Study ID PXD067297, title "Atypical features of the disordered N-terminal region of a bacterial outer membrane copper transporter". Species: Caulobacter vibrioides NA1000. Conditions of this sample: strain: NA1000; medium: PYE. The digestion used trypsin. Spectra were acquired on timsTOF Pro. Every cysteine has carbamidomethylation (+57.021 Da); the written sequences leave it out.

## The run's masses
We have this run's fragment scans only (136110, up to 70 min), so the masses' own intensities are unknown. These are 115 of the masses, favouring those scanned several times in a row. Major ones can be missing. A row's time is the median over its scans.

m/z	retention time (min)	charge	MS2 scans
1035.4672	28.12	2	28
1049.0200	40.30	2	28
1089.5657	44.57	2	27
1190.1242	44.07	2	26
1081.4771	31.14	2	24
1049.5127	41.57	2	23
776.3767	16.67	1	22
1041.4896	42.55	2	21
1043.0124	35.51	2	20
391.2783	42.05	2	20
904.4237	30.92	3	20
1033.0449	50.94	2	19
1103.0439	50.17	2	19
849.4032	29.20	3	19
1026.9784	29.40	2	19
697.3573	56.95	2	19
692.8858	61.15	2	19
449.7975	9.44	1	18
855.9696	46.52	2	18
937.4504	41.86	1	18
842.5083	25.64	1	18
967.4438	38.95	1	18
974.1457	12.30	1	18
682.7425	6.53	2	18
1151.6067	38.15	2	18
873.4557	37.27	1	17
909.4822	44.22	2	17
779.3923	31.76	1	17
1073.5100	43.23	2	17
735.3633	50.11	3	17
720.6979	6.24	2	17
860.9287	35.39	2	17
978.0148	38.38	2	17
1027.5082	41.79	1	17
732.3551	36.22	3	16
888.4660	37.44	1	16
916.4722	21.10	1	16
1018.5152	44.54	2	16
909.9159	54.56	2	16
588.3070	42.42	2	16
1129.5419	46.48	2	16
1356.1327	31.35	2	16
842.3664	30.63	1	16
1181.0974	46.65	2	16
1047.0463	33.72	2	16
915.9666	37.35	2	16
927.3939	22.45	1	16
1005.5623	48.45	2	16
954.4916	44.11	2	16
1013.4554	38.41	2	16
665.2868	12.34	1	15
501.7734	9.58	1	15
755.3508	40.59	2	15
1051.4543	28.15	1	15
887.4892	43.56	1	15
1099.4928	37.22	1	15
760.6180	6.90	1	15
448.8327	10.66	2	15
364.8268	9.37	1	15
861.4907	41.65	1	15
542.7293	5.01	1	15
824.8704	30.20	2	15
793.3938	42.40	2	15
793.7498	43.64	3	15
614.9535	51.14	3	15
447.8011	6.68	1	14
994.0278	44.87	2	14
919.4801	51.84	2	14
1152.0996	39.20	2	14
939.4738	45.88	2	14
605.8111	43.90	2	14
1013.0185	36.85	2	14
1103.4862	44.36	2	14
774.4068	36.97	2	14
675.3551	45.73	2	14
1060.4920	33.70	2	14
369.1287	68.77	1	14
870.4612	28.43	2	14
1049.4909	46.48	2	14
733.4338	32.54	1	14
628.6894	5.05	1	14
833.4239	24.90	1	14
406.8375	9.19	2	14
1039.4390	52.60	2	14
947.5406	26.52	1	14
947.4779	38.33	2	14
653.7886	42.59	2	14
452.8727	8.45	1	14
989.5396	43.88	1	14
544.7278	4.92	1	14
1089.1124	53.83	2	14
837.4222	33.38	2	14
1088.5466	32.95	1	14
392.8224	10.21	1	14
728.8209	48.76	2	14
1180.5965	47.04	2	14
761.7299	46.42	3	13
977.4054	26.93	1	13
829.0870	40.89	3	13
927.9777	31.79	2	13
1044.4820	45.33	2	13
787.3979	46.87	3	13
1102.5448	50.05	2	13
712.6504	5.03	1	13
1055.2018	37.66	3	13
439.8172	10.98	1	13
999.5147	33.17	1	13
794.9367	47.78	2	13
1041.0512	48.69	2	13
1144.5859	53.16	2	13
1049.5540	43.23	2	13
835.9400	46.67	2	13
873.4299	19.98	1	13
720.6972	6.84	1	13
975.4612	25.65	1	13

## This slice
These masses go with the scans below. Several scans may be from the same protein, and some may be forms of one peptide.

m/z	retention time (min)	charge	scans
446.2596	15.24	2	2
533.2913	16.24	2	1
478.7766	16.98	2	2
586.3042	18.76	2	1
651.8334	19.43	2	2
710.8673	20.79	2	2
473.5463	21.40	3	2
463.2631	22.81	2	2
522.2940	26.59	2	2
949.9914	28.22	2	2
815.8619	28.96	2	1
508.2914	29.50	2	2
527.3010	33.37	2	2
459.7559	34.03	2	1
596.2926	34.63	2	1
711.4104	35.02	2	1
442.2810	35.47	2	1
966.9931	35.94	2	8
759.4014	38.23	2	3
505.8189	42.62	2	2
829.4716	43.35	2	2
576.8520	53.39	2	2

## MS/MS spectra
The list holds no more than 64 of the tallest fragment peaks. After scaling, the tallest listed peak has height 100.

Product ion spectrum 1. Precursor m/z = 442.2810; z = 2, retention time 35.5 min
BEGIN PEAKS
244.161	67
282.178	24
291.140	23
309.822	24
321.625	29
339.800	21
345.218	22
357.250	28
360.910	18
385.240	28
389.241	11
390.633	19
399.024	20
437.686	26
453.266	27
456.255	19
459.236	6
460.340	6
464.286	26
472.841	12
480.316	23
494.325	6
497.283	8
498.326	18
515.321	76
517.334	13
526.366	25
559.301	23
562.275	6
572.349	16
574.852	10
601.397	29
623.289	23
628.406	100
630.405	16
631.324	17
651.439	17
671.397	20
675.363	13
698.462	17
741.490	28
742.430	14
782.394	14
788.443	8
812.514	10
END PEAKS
Sequence: AALLASLPK
Est. probability: 99%
Assignments: 244.161 (y2); 357.250 (y3); 515.321 (y5); 628.406 (y6); 741.490 (y7); 812.514 (y8)

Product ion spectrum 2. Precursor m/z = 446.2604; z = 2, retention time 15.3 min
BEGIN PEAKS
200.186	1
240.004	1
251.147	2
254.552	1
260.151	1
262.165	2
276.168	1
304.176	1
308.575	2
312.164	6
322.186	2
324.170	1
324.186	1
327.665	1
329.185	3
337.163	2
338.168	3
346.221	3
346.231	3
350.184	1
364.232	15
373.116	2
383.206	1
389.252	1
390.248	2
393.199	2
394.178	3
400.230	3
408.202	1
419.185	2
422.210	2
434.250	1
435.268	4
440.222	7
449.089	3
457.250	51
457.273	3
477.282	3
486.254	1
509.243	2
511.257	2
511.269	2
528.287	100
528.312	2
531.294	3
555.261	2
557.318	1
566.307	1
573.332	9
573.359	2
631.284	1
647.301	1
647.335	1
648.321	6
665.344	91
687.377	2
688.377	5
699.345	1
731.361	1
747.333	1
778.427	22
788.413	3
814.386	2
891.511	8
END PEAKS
Sequence: ILHAGAGPR
Est. probability: 99%
Assignments: 400.230 (y4); 457.250 (y5); 528.287 (y6); 665.344 (y7); 778.427 (y8); 364.232 (b3); 435.268 (b4); 312.164 (y3-NH3); 383.206 (y4-NH3); 440.222 (y5-NH3); 511.257 (y6-NH3); 648.321 (y7-NH3); 346.221 (b3-H2O); 891.511 (p); 251.147 (internal LH); 322.186 (internal LHA)

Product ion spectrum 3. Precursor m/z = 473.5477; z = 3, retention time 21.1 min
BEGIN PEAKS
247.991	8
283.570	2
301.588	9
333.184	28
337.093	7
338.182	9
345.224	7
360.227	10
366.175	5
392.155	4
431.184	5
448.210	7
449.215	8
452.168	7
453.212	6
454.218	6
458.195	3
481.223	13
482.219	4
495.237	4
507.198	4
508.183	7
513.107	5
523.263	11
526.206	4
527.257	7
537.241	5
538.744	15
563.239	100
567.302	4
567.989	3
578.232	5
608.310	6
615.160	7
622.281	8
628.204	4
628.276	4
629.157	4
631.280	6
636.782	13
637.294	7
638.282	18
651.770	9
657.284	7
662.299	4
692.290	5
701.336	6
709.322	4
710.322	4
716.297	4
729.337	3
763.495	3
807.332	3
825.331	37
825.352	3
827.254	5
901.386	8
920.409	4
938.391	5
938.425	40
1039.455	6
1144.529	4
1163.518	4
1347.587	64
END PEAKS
Sequence: AGQSHLDFDDTGR
Est. probability: 99%
Assignments: 333.184 (y3); 448.210 (y4); 563.239 (y5); 710.322 (y6); 825.331 (y7); 938.425 (y8); 1347.587 (y12); 481.223 (b5); 709.322 (b7); 431.184 (y4-NH3); 807.332 (y7-H2O); 920.409 (y8-H2O); 636.782 (y11-H2O++); 692.290 (b7-NH3); 338.182 (internal SHL); 366.175 (internal HLD)

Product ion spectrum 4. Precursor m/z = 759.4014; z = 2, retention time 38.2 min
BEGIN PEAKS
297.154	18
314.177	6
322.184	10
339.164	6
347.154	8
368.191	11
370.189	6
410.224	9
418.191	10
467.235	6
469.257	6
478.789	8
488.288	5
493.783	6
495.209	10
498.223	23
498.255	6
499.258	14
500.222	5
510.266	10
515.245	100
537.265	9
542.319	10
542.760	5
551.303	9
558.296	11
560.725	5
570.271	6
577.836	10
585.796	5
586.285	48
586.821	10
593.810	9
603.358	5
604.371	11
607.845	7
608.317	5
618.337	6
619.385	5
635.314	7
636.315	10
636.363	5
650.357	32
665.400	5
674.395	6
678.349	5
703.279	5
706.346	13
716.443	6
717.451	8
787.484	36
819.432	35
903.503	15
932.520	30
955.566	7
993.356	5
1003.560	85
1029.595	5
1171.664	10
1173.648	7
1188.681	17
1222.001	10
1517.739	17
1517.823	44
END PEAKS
Sequence: TDPAIHALLAPAQAE
Est. probability: 99%
Assignments: 347.154 (y3); 418.191 (y4); 515.245 (y5); 586.285 (y6); 498.255 (b5); 635.314 (b6); 706.346 (b7); 819.432 (b8); 410.224 (b8++); 932.520 (b9); 1003.560 (b10); 1171.664 (b12); 650.357 (b13++); 498.223 (y5-NH3); 297.154 (internal PAQ); 368.191 (internal APAQ); 603.358 (internal PAIHAL)

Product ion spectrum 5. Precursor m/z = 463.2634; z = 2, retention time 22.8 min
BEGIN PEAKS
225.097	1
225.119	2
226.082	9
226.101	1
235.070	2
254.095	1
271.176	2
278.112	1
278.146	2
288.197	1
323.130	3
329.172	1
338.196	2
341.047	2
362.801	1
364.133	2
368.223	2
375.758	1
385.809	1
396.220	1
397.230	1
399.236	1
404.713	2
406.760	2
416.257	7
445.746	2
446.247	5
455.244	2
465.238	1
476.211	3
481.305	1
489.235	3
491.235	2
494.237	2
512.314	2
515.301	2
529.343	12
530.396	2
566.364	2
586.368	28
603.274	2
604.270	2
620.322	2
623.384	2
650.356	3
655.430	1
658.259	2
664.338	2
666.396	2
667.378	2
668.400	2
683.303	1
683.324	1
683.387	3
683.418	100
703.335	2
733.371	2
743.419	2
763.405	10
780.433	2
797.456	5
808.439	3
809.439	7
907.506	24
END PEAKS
Sequence: QNPGLQIR
Est. probability: 99%
Assignments: 416.257 (y3); 529.343 (y4); 586.368 (y5); 683.418 (y6); 797.456 (y7); 399.236 (y7++); 271.176 (y2-NH3); 512.314 (y4-NH3); 666.396 (y6-NH3); 780.433 (y7-NH3); 225.097 (b2-H2O); 226.082 (b2-NH3); 323.130 (b3-NH3); 620.322 (b6-H2O); 396.220 (internal PGLQ)

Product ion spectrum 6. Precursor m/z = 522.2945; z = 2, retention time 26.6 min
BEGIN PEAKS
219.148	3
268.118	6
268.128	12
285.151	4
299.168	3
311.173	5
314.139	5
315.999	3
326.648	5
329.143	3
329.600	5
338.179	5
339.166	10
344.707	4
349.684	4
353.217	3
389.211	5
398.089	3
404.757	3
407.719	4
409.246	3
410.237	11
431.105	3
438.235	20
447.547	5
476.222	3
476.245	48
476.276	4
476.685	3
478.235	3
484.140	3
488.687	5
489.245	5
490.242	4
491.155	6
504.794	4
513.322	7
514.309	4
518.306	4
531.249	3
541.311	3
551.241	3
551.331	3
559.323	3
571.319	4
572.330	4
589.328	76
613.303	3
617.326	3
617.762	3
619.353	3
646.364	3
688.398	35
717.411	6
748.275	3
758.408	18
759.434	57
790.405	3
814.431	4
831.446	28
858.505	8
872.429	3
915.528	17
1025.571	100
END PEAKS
Sequence: QGVAVISVDR
Est. probability: 99%
Assignments: 389.211 (y3); 476.245 (y4); 589.328 (y5); 688.398 (y6); 344.707 (y6++); 759.434 (y7); 858.505 (y8); 915.528 (y9); 285.151 (b3); 571.319 (y5-H2O); 268.128 (b3-NH3); 338.179 (b4-H2O); 339.166 (b4-NH3); 438.235 (b5-NH3)

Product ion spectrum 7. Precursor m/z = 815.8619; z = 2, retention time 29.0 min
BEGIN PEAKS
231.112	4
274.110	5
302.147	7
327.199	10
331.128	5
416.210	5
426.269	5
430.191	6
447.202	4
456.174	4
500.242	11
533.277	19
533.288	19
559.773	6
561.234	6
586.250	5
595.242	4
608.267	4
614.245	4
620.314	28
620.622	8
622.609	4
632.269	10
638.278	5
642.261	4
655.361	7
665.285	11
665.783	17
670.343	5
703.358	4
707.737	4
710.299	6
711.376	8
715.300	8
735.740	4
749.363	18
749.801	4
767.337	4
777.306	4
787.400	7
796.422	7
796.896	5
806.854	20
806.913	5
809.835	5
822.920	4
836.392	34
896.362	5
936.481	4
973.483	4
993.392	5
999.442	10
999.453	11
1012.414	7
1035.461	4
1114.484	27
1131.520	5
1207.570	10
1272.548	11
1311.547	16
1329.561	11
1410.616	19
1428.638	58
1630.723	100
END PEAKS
Sequence: AMVGGTDYSESPFNR
Est. probability: 99%
Assignments: 533.288 (y4); 620.314 (y5); 749.363 (y6); 836.392 (y7); 999.453 (y8); 1114.484 (y9); 608.267 (y10++); 1272.548 (y11); 1329.561 (y12); 665.285 (y12++); 1428.638 (y13); 632.269 (b7); 1311.547 (y12-H2O); 1410.616 (y13-H2O); 993.392 (b10-H2O); 806.854 (p-H2O++); 1630.723 (p); 665.783 (y12++ isotope)

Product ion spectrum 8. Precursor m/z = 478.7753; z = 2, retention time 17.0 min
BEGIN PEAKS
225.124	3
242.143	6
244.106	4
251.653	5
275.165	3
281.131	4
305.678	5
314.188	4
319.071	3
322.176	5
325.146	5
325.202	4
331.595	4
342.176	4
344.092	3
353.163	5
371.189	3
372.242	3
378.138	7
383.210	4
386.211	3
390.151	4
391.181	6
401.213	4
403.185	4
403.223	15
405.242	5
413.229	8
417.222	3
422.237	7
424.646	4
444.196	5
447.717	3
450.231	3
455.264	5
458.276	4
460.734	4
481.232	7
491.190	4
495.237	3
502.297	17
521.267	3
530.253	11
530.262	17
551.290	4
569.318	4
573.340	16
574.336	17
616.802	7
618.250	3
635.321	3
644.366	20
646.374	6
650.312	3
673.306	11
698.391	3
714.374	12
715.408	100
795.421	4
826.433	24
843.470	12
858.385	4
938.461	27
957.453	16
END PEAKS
Sequence: LQAAAVQGAK
Est. probability: 99%
Assignments: 403.223 (y4); 502.297 (y5); 251.653 (y5++); 573.340 (y6); 644.366 (y7); 715.408 (y8); 843.470 (y9); 422.237 (y9++); 455.264 (b5); 386.211 (y4-NH3); 698.391 (y8-NH3); 826.433 (y9-NH3); 225.124 (b2-NH3); 342.176 (internal QAAA)

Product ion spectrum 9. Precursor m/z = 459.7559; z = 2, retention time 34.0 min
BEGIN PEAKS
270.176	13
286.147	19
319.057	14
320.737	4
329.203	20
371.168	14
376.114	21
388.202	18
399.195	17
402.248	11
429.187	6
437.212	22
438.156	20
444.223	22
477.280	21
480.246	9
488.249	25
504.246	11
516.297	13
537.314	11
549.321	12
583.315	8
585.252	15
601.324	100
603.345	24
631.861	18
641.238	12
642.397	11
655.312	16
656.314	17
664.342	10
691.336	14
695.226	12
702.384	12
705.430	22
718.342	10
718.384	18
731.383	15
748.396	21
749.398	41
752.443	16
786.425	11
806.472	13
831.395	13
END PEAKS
Sequence: GLFLTPDR
Est. probability: 90%
Assignments: 488.249 (y4); 601.324 (y5); 748.396 (y6); 583.315 (y5-H2O); 731.383 (y6-NH3)

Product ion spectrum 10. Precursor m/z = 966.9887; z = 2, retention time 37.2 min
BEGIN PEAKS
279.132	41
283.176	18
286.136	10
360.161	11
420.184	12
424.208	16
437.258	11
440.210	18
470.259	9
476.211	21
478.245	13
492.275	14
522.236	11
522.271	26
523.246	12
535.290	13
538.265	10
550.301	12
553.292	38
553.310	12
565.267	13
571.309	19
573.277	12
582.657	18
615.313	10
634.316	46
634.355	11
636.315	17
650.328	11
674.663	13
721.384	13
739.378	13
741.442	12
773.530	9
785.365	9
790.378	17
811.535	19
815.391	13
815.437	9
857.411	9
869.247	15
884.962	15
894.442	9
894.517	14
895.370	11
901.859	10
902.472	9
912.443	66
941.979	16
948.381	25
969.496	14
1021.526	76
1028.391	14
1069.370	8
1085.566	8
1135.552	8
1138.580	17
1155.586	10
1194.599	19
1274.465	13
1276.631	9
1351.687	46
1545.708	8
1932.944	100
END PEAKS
Sequence: TTTPVAPAPGQPPPDNLPY
Est. probability: 90%
Assignments: 279.132 (y2); 815.391 (y7); 912.443 (y8); 571.309 (b6); 1021.526 (b11); 894.442 (y8-H2O); 286.136 (b3-H2O); 553.292 (b6-H2O); 721.384 (b8-H2O); 440.210 (internal PDNL); 634.316 (internal PPPDNL)

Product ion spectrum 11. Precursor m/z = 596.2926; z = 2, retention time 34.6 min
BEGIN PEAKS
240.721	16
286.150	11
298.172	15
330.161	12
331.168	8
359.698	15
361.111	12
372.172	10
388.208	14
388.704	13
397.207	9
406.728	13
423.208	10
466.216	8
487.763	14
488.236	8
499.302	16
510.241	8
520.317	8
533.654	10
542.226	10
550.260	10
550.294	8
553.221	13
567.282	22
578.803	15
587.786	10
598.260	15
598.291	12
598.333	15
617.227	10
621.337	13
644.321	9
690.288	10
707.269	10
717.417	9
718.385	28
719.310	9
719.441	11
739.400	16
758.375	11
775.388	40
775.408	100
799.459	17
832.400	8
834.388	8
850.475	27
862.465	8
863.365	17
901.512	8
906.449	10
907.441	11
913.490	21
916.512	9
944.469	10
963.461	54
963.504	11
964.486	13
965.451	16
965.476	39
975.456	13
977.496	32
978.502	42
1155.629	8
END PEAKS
Sequence: DIGMGPAFVER
Est. probability: 99%
Assignments: 550.294 (y4); 621.337 (y5); 718.385 (y6); 359.698 (y6++); 775.408 (y7); 388.208 (y7++); 906.449 (y8); 963.461 (y9); 286.150 (y2-H2O); 758.375 (y7-NH3); 587.786 (p-NH3++)

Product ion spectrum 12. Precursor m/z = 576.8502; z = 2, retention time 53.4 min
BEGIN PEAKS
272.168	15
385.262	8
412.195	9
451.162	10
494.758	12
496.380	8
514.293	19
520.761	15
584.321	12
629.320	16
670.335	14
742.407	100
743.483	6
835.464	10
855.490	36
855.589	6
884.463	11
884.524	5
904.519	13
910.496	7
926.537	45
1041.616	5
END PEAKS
Sequence: LLAILDELPR
Est. probability: 99%
Assignments: 272.168 (y2); 385.262 (y3); 514.293 (y4); 629.320 (y5); 742.407 (y6); 855.490 (y7); 926.537 (y8)

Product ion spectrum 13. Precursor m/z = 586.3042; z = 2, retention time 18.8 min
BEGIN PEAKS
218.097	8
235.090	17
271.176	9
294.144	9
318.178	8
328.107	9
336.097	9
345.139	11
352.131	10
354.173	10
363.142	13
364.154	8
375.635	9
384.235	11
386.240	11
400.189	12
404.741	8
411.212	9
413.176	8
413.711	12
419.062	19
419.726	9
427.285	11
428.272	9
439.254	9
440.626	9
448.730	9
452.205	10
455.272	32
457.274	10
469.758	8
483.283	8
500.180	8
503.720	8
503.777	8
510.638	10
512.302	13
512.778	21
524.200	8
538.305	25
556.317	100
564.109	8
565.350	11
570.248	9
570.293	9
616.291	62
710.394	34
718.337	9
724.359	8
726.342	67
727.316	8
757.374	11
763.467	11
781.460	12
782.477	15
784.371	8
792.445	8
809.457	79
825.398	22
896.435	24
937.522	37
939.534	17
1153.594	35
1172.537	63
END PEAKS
Sequence: RLNATPGVQSE
Est. probability: 99%
Assignments: 235.090 (y2); 616.291 (y6); 384.235 (b3); 455.272 (b4); 556.317 (b5); 710.394 (b7); 809.457 (b8); 937.522 (b9); 512.778 (b10++); 345.139 (y3-H2O); 538.305 (b5-H2O); 792.445 (b8-NH3); 503.777 (b10-H2O++); 781.460 (a8)

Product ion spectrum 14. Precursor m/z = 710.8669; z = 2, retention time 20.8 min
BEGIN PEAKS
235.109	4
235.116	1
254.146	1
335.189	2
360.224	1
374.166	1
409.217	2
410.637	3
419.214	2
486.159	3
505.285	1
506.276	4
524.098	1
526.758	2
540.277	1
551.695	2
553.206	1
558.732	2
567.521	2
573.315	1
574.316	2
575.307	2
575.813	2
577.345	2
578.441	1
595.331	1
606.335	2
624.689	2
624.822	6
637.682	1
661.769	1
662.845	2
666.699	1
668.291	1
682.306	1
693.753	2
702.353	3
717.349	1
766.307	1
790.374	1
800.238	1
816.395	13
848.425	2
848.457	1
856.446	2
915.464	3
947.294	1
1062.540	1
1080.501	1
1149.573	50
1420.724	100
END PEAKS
Sequence: TAVPHVGADNVAGGR
Est. probability: 90%
Assignments: 573.315 (y6); 816.395 (y9); 915.464 (y10); 526.758 (y11++); 1149.573 (y12); 624.822 (y13++); 506.276 (b5); 848.425 (b9); 254.146 (b3-H2O); 702.353 (p-NH3++); 1420.724 (p)

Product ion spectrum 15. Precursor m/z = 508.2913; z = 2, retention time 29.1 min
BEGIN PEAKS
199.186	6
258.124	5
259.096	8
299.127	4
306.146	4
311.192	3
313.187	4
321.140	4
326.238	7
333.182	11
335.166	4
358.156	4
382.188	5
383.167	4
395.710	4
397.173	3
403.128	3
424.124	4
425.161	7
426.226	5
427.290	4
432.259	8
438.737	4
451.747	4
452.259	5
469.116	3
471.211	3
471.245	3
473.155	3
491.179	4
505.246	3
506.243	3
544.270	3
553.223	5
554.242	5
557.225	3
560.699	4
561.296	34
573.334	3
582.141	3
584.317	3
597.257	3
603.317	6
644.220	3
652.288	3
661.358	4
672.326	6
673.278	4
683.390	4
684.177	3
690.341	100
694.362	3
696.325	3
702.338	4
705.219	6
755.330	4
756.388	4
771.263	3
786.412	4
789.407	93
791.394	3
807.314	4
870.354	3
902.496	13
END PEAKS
Sequence: LVLEGELSR
Est. probability: 65%
Runners-up: LLVEGELSR, 10%
Two adjacent residues could be the other way round.
Assignments under the best match: 561.296 (y5); 690.341 (y6); 902.496 (y8); 451.747 (y8++); 326.238 (b3); 544.270 (y5-NH3); 672.326 (y6-H2O); 786.412 (y7-NH3)

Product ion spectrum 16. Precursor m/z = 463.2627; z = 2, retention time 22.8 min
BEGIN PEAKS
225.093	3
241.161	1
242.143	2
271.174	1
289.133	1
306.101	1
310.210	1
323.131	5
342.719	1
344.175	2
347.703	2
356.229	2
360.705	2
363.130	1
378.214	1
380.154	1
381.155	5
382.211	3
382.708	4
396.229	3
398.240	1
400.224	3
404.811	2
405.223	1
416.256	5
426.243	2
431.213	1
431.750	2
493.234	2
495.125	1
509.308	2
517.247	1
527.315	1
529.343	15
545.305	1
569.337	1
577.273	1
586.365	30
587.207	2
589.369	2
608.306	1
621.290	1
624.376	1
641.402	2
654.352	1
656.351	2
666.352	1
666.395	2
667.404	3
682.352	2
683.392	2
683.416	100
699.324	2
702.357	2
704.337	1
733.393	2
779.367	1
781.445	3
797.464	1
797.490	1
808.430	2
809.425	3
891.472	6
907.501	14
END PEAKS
Same precursor as scan 5 and at about the same time. Recurring here: that scan's y3, y4, y5, y6 and y7.
Sequence: QNPGLQIR
Est. probability: 99%
Assignments: 416.256 (y3); 529.343 (y4); 586.365 (y5); 683.416 (y6); 797.464 (y7); 271.174 (y2-NH3); 569.337 (y5-NH3); 666.395 (y6-NH3); 225.093 (b2-H2O); 323.131 (b3-NH3); 380.154 (b4-NH3); 493.234 (b5-NH3); 621.290 (b6-NH3); 733.393 (b7-H2O); 509.308 (internal PGLQI)

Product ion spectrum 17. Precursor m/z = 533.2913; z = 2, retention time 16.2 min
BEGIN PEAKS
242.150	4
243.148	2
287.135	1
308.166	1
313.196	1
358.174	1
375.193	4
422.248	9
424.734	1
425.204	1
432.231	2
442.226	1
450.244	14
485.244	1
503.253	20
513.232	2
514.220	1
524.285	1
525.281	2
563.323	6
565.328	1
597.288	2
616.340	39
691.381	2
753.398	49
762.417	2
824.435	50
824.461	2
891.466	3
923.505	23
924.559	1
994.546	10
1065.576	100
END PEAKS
Sequence: AAVAHIQAER
Est. probability: 99%
Assignments: 375.193 (y3); 503.253 (y4); 616.340 (y5); 753.398 (y6); 824.435 (y7); 923.505 (y8); 994.546 (y9); 242.150 (b3); 450.244 (b5); 563.323 (b6); 691.381 (b7); 762.417 (b8); 891.466 (b9); 287.135 (y2-NH3); 358.174 (y3-NH3); 485.244 (y4-H2O); 432.231 (b5-H2O); 422.248 (a5); 524.285 (p-H2O++); 1065.576 (p); 442.226 (internal IQAE)

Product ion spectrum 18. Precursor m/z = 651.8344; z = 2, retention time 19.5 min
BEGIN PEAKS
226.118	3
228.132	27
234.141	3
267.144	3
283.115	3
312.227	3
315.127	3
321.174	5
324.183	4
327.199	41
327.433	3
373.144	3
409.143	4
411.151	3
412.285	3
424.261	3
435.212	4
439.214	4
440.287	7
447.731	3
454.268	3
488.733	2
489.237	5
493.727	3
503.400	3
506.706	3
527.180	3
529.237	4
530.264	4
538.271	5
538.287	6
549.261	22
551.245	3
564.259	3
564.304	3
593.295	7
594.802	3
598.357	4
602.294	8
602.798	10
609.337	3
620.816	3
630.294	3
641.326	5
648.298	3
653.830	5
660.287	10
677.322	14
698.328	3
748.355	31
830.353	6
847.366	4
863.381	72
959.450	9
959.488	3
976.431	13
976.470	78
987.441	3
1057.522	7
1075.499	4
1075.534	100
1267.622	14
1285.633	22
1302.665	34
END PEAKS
Sequence: VQVLDAQNNSSK
Est. probability: 99%
Assignments: 234.141 (y2); 321.174 (y3); 435.212 (y4); 549.261 (y5); 677.322 (y6); 748.355 (y7); 863.381 (y8); 976.470 (y9); 488.733 (y9++); 1075.534 (y10); 538.271 (y10++); 602.294 (y11++); 228.132 (b2); 327.199 (b3); 440.287 (b4); 660.287 (y6-NH3); 959.450 (y9-NH3); 1057.522 (y10-H2O); 593.295 (y11-H2O++); 538.287 (b5-NH3); 1302.665 (p); 315.127 (internal DAQ); 602.798 (y11++ isotope)

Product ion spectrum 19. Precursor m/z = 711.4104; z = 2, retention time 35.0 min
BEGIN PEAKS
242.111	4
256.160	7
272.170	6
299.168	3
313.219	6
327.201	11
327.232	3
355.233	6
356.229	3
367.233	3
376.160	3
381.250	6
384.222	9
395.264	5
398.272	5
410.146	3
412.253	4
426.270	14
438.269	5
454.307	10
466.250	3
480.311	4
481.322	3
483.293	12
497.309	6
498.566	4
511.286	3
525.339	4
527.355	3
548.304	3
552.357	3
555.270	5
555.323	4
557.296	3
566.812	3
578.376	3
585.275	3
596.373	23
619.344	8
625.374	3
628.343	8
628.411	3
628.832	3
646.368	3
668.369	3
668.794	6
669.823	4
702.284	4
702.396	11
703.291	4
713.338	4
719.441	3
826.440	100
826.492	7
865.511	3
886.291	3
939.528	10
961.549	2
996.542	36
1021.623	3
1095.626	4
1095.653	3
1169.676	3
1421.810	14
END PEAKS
Sequence: LAAAVGLPTAGVEPR
Est. probability: 99%
Assignments: 272.170 (y2); 557.296 (y5); 628.343 (y6); 826.440 (y8); 939.528 (y9); 996.542 (y10); 1095.626 (y11); 548.304 (y11++); 619.344 (y13++); 327.201 (b4); 426.270 (b5); 483.293 (b6); 596.373 (b7); 865.511 (b10); 1021.623 (b12); 578.376 (b7-H2O); 398.272 (a5); 702.396 (p-H2O++); 1421.810 (p); 299.168 (internal AAVG); 367.233 (internal VGLP)

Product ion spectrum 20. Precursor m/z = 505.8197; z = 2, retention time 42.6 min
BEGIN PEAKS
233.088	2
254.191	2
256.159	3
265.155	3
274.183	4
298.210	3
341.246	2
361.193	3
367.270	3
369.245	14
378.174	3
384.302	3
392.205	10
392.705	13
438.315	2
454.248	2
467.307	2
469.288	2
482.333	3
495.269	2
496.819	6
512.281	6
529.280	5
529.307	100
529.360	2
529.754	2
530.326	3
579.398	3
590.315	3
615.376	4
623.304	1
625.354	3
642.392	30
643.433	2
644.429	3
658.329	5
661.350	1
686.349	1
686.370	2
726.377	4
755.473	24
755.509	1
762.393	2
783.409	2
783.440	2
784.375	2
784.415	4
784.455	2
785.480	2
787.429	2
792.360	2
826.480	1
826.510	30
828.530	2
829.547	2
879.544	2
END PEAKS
Sequence: ALALLPGSLR
Est. probability: 99%
Assignments: 529.307 (y5); 265.155 (y5++); 642.392 (y6); 755.473 (y7); 826.510 (y8); 369.245 (b4); 482.333 (b5); 512.281 (y5-NH3); 496.819 (p-H2O++); 298.210 (internal LAL)

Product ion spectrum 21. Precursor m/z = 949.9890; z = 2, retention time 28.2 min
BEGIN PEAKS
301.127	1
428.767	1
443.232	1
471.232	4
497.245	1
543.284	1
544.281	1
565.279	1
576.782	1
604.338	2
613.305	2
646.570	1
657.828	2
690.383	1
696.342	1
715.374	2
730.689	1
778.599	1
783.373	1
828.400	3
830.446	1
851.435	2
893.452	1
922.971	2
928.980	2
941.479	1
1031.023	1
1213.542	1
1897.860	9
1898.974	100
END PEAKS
Sequence: IGYHAATNPAIADASGLTR
Est. probability: 90%
Assignments: 604.338 (y6); 893.452 (y18++); 471.232 (b4); 613.305 (b6); 828.400 (b8); 696.342 (b7-H2O); 941.479 (p-NH3++); 1898.974 (p)

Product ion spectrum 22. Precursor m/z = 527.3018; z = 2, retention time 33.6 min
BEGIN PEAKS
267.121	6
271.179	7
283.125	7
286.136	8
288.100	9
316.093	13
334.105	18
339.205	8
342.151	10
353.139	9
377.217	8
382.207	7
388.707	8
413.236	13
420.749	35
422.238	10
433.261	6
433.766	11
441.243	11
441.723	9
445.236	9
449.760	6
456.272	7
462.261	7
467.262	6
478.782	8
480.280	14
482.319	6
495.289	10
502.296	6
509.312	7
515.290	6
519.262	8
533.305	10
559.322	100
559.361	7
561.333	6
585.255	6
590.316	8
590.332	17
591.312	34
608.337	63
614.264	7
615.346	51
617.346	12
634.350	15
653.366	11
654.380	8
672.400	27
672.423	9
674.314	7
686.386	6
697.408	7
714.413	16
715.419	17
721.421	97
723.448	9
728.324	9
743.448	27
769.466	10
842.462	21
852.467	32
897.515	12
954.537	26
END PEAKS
Sequence: VGGPAIGDLVR
Est. probability: 99%
Assignments: 502.296 (y4); 559.322 (y5); 672.400 (y6); 743.448 (y7); 420.749 (y8++); 897.515 (y9); 954.537 (y10); 382.207 (b5); 495.289 (b6); 654.380 (y6-H2O); 286.136 (internal IGD)

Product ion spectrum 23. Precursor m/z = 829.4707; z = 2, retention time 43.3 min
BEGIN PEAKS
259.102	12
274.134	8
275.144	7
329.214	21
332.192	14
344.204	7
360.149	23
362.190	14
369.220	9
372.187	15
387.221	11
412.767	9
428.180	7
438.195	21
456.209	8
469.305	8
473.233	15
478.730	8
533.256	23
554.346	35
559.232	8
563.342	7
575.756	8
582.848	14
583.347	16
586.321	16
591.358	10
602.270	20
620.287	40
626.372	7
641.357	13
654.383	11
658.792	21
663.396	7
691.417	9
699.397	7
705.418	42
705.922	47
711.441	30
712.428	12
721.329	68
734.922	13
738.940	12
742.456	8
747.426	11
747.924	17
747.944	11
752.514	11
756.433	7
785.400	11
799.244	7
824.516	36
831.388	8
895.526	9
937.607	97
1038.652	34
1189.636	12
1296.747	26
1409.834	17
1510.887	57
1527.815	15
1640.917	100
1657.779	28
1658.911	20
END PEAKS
Sequence: SVSLKPVLITSGNLTE
Est. probability: 99%
Assignments: 362.190 (y3); 533.256 (y5); 620.287 (y6); 721.329 (y7); 387.221 (b4); 711.441 (b7); 824.516 (b8); 412.767 (b8++); 937.607 (b9); 469.305 (b9++); 1038.652 (b10); 563.342 (b11++); 1296.747 (b13); 1409.834 (b14); 705.418 (b14++); 1510.887 (b15); 602.270 (y6-H2O); 369.220 (b4-H2O); 554.346 (b11-H2O++); 582.848 (b12-H2O++); 583.347 (b12-NH3++); 747.426 (b15-NH3++); 259.102 (internal SGN); 360.149 (internal TSGN); 372.187 (internal SGNL); 705.922 (b14++ isotope); 747.924 (b15-NH3++ isotope)

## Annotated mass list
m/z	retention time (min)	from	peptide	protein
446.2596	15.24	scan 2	ILHAGAGPR	AcrR-family transcriptional regulator (A0A0H3CD48)
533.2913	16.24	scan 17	AAVAHIQAER	AcrR-family transcriptional regulator (A0A0H3CD48)
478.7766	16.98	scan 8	LQAAAVQGAK	ibpA
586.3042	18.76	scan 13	RLNATPGVQSE	Glycosyltransferase (A0A0H3C6E6)
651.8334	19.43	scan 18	VQVLDAQNNSSK	ibpA
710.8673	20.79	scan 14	TAVPHVGADNVAGGR	ibpA
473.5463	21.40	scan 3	AGQSHLDFDDTGR	Glycosyltransferase (A0A0H3C6E6)
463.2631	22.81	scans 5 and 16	QNPGLQIR	ibpA
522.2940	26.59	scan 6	QGVAVISVDR	ibpA
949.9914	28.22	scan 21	IGYHAATNPAIADASGLTR	AcrR-family transcriptional regulator (A0A0H3CD48)
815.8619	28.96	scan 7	AMVGGTDYSESPFNR	pbpC
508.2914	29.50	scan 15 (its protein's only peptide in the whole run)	LVLEGELSR (uncertain)	ABC transporter ATP-binding cassette domain protein (A0A0H3CCZ3), if the peptide is right (rests on one peptide)
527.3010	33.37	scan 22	VGGPAIGDLVR	pbpC
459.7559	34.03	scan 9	GLFLTPDR	pbpC
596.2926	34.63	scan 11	DIGMGPAFVER	Toxin protein module HipA (A0A0H3C5Z1)
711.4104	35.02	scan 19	LAAAVGLPTAGVEPR	Toxin protein module HipA (A0A0H3C5Z1)
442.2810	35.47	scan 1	AALLASLPK	pbpC
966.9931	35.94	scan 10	TTTPVAPAPGQPPPDNLPY	pbpC
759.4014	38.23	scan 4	TDPAIHALLAPAQAE	AcrR-family transcriptional regulator (A0A0H3CD48)
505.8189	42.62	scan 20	ALALLPGSLR	Glycosyltransferase (A0A0H3C6E6)
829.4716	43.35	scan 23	SVSLKPVLITSGNLTE	ibpA
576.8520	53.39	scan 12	LLAILDELPR	Toxin protein module HipA (A0A0H3C5Z1)

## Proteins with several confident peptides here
- Scans 1, 7, 9, 10 and 22: 5 peptides of Multimodular transpeptidase-transglycosylase PbpC (pbpC, A0A0H3CES2). These scans cover residues 213-220, 281-289, 415-429, 504-514 and 715-733 of its 733 residues.
- Scans 2, 4, 17 and 21: 4 peptides of AcrR-family transcriptional regulator (CCNA_03453, A0A0H3CD48). These scans cover residues 31-49, 65-74, 120-134 and 147-155 of its 209 residues.
- Scans 3, 13 and 20: 3 peptides of Glycosyltransferase (CCNA_01066, A0A0H3C6E6). These scans cover residues 27-37, 101-113 and 192-201 of its 345 residues.
- Scans 5, 6, 8, 14, 16, 18 and 23: 6 peptides of Inositol ABC transporter, periplasmic inositol-binding protein IbpA (ibpA, A0A0H3C834). These scans cover residues 70-81, 86-95, 117-126, 133-147, 278-285 and 303-318 of its 326 residues.
- Scans 11, 12 and 19: 3 peptides of Toxin protein module HipA (CCNA_00482, A0A0H3C5Z1). These scans cover residues 129-138, 201-215 and 361-371 of its 423 residues.